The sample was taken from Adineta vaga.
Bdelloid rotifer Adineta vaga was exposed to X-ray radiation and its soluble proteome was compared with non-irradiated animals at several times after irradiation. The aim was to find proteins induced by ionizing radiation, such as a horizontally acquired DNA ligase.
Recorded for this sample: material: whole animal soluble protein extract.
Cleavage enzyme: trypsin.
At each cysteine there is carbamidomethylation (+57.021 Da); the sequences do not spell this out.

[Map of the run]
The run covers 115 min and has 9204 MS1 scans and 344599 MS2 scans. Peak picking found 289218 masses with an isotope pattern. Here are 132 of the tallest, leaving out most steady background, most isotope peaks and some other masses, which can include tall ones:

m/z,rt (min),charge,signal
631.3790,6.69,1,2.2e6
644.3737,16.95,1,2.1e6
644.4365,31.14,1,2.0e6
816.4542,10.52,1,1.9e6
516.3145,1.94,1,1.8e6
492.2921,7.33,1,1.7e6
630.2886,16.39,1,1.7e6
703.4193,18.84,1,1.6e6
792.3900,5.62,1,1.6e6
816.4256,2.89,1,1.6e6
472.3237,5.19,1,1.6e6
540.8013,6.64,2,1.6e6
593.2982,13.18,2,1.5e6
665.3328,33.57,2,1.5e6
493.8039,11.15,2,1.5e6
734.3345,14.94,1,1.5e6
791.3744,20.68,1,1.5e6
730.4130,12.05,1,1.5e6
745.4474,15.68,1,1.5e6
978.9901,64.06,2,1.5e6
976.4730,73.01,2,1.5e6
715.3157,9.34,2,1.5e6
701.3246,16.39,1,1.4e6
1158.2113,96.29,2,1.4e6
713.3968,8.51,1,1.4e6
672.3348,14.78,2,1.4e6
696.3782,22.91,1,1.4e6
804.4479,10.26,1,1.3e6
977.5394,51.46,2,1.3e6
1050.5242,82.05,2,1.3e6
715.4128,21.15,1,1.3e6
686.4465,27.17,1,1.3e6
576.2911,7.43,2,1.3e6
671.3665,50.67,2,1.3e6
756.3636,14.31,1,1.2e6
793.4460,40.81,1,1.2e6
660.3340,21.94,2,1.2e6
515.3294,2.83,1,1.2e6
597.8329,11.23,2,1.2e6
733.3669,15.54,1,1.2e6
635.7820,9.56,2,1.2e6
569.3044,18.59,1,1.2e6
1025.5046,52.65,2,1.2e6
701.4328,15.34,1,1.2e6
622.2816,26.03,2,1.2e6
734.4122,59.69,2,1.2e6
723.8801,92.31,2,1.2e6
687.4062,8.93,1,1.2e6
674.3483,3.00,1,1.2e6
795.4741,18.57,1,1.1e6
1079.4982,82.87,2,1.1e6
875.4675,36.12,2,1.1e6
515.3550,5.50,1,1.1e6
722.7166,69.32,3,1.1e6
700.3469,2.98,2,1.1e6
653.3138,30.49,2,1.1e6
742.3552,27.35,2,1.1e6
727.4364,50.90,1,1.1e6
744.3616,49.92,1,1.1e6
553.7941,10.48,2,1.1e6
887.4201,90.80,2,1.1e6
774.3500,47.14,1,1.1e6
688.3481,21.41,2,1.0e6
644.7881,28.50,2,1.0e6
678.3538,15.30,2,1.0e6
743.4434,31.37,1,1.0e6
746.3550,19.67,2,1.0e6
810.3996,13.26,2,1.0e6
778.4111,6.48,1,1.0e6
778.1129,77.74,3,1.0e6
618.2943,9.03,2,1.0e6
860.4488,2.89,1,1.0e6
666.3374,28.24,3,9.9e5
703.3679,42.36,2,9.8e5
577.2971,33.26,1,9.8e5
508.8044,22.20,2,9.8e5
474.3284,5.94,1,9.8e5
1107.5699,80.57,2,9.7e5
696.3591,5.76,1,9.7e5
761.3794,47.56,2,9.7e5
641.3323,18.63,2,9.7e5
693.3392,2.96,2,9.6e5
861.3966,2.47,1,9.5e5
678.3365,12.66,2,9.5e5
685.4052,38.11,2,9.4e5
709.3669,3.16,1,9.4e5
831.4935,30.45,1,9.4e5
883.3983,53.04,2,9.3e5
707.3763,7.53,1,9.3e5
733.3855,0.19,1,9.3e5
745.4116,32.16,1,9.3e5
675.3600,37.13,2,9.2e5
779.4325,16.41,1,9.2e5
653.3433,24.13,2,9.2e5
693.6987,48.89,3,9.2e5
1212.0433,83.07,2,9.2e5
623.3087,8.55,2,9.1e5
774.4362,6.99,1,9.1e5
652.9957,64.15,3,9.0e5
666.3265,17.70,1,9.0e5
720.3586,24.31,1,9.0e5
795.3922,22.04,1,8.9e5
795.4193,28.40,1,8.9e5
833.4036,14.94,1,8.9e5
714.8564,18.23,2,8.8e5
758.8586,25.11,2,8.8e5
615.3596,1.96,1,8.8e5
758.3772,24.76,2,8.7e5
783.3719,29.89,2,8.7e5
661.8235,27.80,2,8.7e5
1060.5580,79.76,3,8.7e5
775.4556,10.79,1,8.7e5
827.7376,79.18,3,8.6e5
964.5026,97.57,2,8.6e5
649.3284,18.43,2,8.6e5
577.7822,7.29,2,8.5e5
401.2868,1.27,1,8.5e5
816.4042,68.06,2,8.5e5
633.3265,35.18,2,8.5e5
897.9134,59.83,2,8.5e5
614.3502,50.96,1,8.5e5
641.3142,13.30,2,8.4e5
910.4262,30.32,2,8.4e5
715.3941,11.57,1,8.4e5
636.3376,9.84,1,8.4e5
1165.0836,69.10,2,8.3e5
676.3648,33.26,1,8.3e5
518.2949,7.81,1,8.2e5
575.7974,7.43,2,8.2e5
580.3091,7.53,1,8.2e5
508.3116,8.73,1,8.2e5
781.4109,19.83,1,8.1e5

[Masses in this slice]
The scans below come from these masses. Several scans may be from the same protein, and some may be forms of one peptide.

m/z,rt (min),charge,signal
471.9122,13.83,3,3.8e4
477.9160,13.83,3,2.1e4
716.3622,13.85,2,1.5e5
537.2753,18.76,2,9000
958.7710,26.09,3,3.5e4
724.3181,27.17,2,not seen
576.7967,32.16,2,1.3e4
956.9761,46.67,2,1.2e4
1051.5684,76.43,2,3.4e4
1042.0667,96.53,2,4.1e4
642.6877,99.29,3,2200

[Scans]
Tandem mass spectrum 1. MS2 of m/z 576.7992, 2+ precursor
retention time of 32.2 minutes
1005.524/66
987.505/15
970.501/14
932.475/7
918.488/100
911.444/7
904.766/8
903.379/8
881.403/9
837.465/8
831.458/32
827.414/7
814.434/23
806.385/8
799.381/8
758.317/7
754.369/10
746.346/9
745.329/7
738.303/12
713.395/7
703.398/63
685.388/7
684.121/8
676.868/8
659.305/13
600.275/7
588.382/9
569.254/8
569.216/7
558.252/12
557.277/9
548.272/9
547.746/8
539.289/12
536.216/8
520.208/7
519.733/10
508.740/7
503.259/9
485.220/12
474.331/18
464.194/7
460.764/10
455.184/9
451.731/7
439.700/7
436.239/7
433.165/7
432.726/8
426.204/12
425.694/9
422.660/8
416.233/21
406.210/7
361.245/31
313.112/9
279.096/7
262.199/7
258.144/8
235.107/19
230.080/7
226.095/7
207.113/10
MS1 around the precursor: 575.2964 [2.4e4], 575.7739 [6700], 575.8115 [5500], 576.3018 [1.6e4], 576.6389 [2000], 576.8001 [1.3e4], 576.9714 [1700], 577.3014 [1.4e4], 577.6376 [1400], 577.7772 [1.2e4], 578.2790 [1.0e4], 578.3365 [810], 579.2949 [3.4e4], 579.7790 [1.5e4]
What each peak is: 361.245 [y3] | 474.331 [y4] | 703.398 [y6] | 831.458 [y7] | 416.233 [y7 2+] | 918.488 [y8] | 1005.524 [y9] | 503.259 [y9 2+] | 235.107 [b2] | 685.388 [y6-H2O] | 814.434 [y7-NH3] | 987.505 [y9-H2O] | 433.165 [b4-NH3] | 207.113 [a2]
Best match: FSSQDNLTLK
Chance of being right: 99%
Protein: Uncharacterized protein (XAT740_LOCUS6171, A0A813WX76, Adineta ricciae)

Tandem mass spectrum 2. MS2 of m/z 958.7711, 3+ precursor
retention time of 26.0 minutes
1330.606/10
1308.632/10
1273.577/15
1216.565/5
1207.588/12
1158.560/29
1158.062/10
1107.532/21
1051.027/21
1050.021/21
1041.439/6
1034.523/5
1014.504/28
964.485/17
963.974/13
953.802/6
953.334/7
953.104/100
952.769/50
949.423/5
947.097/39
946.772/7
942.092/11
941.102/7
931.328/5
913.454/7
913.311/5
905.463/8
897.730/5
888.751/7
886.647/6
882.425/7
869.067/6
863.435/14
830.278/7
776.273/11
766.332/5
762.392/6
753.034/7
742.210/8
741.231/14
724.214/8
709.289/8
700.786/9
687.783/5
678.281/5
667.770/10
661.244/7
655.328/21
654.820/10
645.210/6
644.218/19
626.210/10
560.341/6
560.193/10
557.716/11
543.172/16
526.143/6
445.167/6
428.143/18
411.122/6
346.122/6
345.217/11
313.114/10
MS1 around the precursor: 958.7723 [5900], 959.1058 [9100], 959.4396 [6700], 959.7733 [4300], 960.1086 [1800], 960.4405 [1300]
What each peak is: no ion series assigned
Best match: not identified

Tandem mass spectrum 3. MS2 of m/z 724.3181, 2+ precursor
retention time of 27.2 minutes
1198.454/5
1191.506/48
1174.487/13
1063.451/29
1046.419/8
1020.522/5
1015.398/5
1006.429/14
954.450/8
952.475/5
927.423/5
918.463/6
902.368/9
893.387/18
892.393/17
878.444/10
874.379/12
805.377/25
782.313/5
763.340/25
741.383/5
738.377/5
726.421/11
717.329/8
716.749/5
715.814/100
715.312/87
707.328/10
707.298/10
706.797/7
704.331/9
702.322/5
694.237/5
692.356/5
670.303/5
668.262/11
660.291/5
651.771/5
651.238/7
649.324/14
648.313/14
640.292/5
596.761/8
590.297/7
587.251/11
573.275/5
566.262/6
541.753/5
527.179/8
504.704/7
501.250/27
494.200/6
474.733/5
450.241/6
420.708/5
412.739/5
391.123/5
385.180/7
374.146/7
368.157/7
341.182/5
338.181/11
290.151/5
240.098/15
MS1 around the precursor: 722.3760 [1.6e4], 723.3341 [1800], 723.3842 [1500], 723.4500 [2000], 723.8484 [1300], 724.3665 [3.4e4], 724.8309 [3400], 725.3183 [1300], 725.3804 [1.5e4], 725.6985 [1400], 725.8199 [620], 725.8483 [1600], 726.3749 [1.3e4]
What each peak is: 338.181 [y2] | 501.250 [y3] | 648.313 [y4] | 763.340 [y5] | 892.393 [y6] | 1006.429 [y7] | 1063.451 [y8] | 1191.506 [y9] | 660.291 [y10 2+] | 385.180 [b3] | 874.379 [y6-H2O] | 1046.419 [y8-NH3] | 1174.487 [y9-NH3] | 587.251 [y9-H2O 2+] | 651.771 [y10-NH3 2+] | 240.098 [b2-NH3] | 368.157 [b3-NH3] | 668.262 [b6-NH3] | 782.313 [b7-H2O] | 715.312 [p-H2O 2+] | 715.814 [p-NH3 2+]
Best match: QQQGNEDFYYR
Chance of being right: 99%
Protein: Uncharacterized protein (IZO911_LOCUS38021, A0A815J0T7, Adineta steineri)

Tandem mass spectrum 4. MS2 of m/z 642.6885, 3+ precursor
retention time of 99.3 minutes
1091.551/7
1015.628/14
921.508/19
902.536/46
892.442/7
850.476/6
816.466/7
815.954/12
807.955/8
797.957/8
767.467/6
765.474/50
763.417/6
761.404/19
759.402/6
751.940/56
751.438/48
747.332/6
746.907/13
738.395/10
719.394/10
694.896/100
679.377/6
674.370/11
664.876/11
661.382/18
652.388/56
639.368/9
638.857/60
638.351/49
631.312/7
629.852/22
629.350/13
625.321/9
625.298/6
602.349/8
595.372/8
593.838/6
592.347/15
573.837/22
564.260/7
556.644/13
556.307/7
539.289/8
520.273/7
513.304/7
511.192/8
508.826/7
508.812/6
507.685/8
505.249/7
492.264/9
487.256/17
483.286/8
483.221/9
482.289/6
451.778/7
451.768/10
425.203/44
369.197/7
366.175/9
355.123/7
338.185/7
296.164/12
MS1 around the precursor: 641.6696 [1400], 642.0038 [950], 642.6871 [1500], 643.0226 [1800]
What each peak is: 369.197 [y3] | 482.289 [y4] | 595.372 [y5] | 652.388 [y6] | 765.474 [y7] | 902.536 [y8] | 451.768 [y8 2+] | 1015.628 [y9] | 573.837 [y10 2+] | 638.351 [y11 2+] | 694.896 [y12 2+] | 751.438 [y13 2+] | 815.954 [y14 2+] | 296.164 [b3] | 425.203 [b4] | 807.955 [b15 2+] | 629.350 [y11-H2O 2+] | 629.852 [y11-NH3 2+] | 520.273 [b5-H2O] | 487.256 [internal LIEM] | 638.857 [y11 2+ 13C] | 751.940 [y13 2+ 13C]
Best match: [-17.0265]-QLAELIEMIHLGILGHR
Chance of being right: 90%
Protein: RRM domain-containing protein (IZO911_LOCUS2885, A0A813MX58, Adineta steineri)

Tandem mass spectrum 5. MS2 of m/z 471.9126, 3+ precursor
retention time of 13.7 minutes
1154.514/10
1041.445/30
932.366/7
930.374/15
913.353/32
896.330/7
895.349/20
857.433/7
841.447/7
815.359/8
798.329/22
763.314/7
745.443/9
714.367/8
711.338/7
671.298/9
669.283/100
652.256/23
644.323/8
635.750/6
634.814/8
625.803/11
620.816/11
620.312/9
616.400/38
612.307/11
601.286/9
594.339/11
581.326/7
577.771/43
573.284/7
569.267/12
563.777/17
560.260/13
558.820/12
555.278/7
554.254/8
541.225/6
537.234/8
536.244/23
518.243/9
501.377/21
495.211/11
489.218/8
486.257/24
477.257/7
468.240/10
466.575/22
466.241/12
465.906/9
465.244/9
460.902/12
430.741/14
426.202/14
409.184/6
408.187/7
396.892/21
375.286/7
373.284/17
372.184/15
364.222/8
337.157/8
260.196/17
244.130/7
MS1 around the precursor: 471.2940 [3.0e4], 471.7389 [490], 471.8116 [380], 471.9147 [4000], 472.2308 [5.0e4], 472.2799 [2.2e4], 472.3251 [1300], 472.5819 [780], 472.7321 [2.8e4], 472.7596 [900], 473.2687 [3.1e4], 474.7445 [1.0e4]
What each peak is: 260.196 [y2] | 373.284 [y3] | 501.377 [y4] | 616.400 [y5] | 745.443 [y6] | 430.741 [y7 2+] | 558.820 [y9 2+] | 594.339 [y10 2+] | 426.202 [b4] | 554.254 [b5] | 669.283 [b6] | 798.329 [b7] | 913.353 [b8] | 1041.445 [b9] | 1154.514 [b10] | 577.771 [b10 2+] | 364.222 [y6-H2O 2+] | 486.257 [y8-NH3 2+] | 408.187 [b4-H2O] | 536.244 [b5-H2O] | 537.234 [b5-NH3] | 652.256 [b6-NH3] | 895.349 [b8-H2O] | 896.330 [b8-NH3] | 569.267 [b10-NH3 2+] | 625.803 [b11-NH3 2+] | 465.906 [p-H2O 3+] | 466.241 [p-NH3 3+] | 244.130 [internal DK]
Best match: [-18.0106]-EDAKQDEDKLIK
Chance of being right: 75%
Protein: a variant or close relative of Eukaryotic translation initiation factor 3 subunit G (BJG266_LOCUS25123, A0A819Q9G1, Adineta steineri), if the peptide is right

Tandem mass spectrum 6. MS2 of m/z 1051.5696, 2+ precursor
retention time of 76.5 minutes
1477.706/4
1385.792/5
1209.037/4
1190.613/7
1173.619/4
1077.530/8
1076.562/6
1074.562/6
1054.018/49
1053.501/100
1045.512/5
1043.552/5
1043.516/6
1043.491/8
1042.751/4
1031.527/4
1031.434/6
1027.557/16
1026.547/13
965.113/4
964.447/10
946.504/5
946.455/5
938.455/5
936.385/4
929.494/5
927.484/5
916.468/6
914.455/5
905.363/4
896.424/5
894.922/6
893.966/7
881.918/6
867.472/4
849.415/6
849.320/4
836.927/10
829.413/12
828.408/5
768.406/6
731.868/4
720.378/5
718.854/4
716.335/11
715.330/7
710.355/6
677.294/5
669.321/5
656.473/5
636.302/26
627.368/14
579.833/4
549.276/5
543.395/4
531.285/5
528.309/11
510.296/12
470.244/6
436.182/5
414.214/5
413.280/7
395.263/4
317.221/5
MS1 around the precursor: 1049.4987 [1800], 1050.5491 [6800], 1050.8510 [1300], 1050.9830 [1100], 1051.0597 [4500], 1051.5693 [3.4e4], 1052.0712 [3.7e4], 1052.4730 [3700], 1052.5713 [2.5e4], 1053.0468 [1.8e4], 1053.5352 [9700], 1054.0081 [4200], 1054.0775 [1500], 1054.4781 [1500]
What each peak is: no ion series assigned
Best match: no reliable match

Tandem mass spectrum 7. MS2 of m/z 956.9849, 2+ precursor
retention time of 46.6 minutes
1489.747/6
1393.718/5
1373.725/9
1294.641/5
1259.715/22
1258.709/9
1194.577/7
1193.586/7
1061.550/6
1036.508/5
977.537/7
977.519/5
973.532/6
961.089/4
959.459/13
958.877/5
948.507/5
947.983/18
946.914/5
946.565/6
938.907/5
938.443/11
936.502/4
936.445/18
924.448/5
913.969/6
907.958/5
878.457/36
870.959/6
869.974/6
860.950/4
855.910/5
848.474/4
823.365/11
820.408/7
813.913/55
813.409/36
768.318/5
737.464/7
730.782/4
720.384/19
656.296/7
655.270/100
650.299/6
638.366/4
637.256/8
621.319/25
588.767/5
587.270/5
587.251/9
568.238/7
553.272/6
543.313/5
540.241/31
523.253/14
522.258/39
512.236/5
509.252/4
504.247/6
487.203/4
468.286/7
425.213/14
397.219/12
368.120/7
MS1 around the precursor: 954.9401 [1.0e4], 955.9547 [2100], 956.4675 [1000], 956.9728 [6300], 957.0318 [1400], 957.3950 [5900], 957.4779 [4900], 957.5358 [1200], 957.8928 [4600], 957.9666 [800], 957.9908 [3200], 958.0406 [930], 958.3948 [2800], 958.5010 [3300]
What each peak is: 522.258 [y5] | 621.319 [y6] | 720.384 [y7] | 878.457 [y9] | 977.519 [y10] | 1258.709 [y13] | 1373.725 [y14] | 813.409 [y16 2+] | 425.213 [b4] | 540.241 [b5] | 655.270 [b6] | 823.365 [b8] | 936.445 [b9] | 1193.586 [b12] | 504.247 [y5-H2O] | 860.950 [y17-H2O 2+] | 637.256 [b6-H2O] | 509.252 [b10-H2O 2+] | 397.219 [a4] | 947.983 [p-H2O 2+] | 368.120 [internal HDD] | 813.913 [y16 2+ 13C]
Best match: SSIHDDPAIVSAVVSSSNK
Chance of being right: 99%
Protein: Uncharacterized protein (IZO911_LOCUS38021, A0A815J0T7, Adineta steineri)

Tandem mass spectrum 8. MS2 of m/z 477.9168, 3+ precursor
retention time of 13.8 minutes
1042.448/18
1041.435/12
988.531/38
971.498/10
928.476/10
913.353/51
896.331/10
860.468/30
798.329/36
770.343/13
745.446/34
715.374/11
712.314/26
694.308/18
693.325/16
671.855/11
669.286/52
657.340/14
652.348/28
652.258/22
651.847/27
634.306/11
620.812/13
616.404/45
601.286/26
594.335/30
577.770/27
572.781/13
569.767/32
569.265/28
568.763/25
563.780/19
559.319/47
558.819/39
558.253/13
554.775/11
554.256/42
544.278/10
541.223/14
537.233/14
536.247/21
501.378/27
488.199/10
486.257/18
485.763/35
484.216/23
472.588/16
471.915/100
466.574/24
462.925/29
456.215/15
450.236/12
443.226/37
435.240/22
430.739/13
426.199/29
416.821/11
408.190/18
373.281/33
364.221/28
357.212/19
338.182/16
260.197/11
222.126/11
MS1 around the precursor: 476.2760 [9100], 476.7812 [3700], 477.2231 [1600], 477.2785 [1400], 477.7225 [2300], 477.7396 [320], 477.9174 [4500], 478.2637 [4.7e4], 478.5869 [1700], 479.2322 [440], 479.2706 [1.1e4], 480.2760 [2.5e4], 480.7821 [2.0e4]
What each peak is: 260.197 [y2] | 373.281 [y3] | 501.378 [y4] | 616.404 [y5] | 745.446 [y6] | 860.468 [y7] | 430.739 [y7 2+] | 988.531 [y8] | 558.819 [y9 2+] | 594.335 [y10 2+] | 651.847 [y11 2+] | 364.221 [y6-H2O 2+] | 971.498 [y8-NH3] | 485.763 [y8-H2O 2+] | 486.257 [y8-NH3 2+] | 426.199 [b4-H2O] | 554.256 [b5-H2O] | 669.286 [b6-H2O] | 798.329 [b7-H2O] | 913.353 [b8-H2O] | 577.770 [b10-H2O 2+] | 634.306 [b11-H2O 2+] | 471.915 [p-H2O 3+] | 357.212 [internal DKL] | 443.226 [internal DAKQ] | 488.199 [internal DEDK] | 559.319 [y9 2+ 13C] | 652.348 [y11 2+ 13C]
Best match: EDAKQDEDKLIK
Chance of being right: 99%
Protein: a variant or close relative of Eukaryotic translation initiation factor 3 subunit G (BJG266_LOCUS25123, A0A819Q9G1, Adineta steineri)

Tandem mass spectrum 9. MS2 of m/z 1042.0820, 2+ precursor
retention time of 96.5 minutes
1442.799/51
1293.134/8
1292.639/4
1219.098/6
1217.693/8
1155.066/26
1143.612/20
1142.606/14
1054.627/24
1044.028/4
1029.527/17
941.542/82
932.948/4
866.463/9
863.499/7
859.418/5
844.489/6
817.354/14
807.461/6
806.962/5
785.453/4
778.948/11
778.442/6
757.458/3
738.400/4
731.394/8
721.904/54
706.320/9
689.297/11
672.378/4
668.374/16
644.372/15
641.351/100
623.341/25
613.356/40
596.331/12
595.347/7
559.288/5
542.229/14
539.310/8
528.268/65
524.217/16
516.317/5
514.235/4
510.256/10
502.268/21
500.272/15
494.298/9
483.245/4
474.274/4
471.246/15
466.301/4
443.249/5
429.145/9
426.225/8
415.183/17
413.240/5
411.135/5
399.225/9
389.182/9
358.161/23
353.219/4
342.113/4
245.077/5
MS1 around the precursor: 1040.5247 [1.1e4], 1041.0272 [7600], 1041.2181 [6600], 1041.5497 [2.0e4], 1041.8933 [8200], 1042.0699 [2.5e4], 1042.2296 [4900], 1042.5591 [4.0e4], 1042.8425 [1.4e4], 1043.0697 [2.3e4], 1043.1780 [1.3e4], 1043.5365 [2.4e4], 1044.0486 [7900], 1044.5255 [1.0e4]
What each peak is: 516.317 [y4] | 644.372 [y5] | 757.458 [y6] | 844.489 [y7] | 941.542 [y8] | 1054.627 [y9] | 1217.693 [y10] | 1442.799 [y12] | 721.904 [y12 2+] | 778.442 [y13 2+] | 806.962 [y14 2+] | 863.499 [y15 2+] | 358.161 [b3] | 471.246 [b4] | 528.268 [b5] | 641.351 [b6] | 738.400 [b7] | 866.463 [b8] | 1029.527 [b9] | 1142.606 [b10] | 510.256 [b5-H2O] | 623.341 [b6-H2O] | 443.249 [a4] | 500.272 [a5] | 613.356 [a6] | 245.077 [internal DE] | 389.182 [internal PQY] | 413.240 [internal EIGL] | 415.183 [internal DEIG] | 502.268 [internal LPQY] | 807.461 [y14 2+ 13C]
Best match: LDEIGLPQYLPSIQDILR
Chance of being right: 75%

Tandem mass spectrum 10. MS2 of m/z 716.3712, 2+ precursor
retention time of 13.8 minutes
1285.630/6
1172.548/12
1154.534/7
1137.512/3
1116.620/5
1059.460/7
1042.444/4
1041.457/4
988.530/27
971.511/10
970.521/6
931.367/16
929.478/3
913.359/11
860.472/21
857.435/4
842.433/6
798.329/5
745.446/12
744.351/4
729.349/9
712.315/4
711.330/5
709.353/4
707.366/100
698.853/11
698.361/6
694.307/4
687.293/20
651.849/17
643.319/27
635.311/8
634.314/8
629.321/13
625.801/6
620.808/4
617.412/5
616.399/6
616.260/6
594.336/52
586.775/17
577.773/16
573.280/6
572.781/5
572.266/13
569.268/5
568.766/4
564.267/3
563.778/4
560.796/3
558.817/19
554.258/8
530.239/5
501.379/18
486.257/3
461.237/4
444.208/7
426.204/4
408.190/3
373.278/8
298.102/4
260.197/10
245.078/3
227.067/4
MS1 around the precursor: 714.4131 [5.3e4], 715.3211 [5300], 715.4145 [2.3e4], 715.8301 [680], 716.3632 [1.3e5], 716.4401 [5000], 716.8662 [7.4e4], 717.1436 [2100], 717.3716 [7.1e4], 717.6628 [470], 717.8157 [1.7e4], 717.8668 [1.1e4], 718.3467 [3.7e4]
The same neutral mass as scan 8, at another charge and at about the same time. Recurring here: that scan's y4, y5, y6, y7, y8, y9 2+, y10 2+ and y11 2+.
What each peak is: 260.197 [y2] | 373.278 [y3] | 501.379 [y4] | 616.399 [y5] | 745.446 [y6] | 860.472 [y7] | 988.530 [y8] | 1116.620 [y9] | 558.817 [y9 2+] | 594.336 [y10 2+] | 651.849 [y11 2+] | 245.078 [b2] | 444.208 [b4] | 572.266 [b5] | 687.293 [b6] | 931.367 [b8] | 1059.460 [b9] | 530.239 [b9 2+] | 1172.548 [b10] | 586.775 [b10 2+] | 1285.630 [b11] | 643.319 [b11 2+] | 970.521 [y8-H2O] | 971.511 [y8-NH3] | 486.257 [y8-NH3 2+] | 227.067 [b2-H2O] | 298.102 [b3-H2O] | 426.204 [b4-H2O] | 554.258 [b5-H2O] | 798.329 [b7-H2O] | 913.359 [b8-H2O] | 1041.457 [b9-H2O] | 1042.444 [b9-NH3] | 1154.534 [b10-H2O] | 577.773 [b10-H2O 2+] | 634.314 [b11-H2O 2+] | 707.366 [p-H2O 2+]
Best match: EDAKQDEDKLIK
Chance of being right: 99%
Protein: a variant or close relative of Eukaryotic translation initiation factor 3 subunit G (BJG266_LOCUS25123, A0A819Q9G1, Adineta steineri)

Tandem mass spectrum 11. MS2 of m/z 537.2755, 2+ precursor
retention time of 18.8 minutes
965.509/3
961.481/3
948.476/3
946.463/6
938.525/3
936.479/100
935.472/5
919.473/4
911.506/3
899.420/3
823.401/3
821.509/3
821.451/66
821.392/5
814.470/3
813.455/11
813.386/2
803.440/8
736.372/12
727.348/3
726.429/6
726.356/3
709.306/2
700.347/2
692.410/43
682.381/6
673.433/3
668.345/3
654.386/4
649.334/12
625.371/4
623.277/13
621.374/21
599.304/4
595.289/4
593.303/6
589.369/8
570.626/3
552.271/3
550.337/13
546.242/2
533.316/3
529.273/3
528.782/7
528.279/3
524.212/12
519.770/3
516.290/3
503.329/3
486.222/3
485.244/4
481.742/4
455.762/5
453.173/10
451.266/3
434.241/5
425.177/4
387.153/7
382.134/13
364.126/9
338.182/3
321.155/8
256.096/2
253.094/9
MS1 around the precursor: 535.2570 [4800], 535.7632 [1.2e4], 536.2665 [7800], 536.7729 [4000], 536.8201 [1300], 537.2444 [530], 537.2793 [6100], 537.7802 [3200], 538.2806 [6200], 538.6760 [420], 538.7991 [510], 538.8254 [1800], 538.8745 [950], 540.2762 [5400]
What each peak is: 451.266 [y3] | 692.410 [y5] | 821.451 [y6] | 936.479 [y7] | 253.094 [b2] | 382.134 [b3] | 623.277 [b5] | 899.420 [b7] | 434.241 [y3-NH3] | 803.440 [y6-H2O] | 364.126 [b3-H2O] | 486.222 [internal DEQL]
Best match: HDEQLYLR
Chance of being right: 70%
Lower-ranked matches: HDEQLLYR, probability 10%
Protein: Uncharacterized protein (XAT740_LOCUS6171, A0A813WX76, Adineta ricciae), if the peptide is right

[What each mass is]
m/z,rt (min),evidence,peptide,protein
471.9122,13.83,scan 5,[-18.0106]-EDAKQDEDKLIK (uncertain),"a variant or close relative of Eukaryotic translation initiation factor 3 subunit G (A0A819Q9G1), if the peptide is right"
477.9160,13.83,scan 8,EDAKQDEDKLIK,a variant or close relative of Eukaryotic translation initiation factor 3 subunit G (A0A819Q9G1)
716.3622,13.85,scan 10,EDAKQDEDKLIK,a variant or close relative of Eukaryotic translation initiation factor 3 subunit G (A0A819Q9G1)
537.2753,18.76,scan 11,HDEQLYLR (uncertain),"Uncharacterized protein (A0A813WX76), if the peptide is right"
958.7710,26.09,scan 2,no label,-
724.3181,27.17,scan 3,QQQGNEDFYYR,Uncharacterized protein (A0A815J0T7)
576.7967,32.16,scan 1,FSSQDNLTLK,Uncharacterized protein (A0A813WX76)
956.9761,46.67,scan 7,SSIHDDPAIVSAVVSSSNK,Uncharacterized protein (A0A815J0T7)
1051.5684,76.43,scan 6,no label,-
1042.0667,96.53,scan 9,LDEIGLPQYLPSIQDILR (uncertain),-
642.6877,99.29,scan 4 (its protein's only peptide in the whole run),[-17.0265]-QLAELIEMIHLGILGHR,RRM domain-containing protein (A0A813MX58) (rests on one peptide)

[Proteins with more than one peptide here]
- Scans 3 and 7: 2 peptides of Uncharacterized protein (IZO911_LOCUS38021, A0A815J0T7, Adineta steineri). These scans cover residues 113-131 and 444-454 of its 464 residues.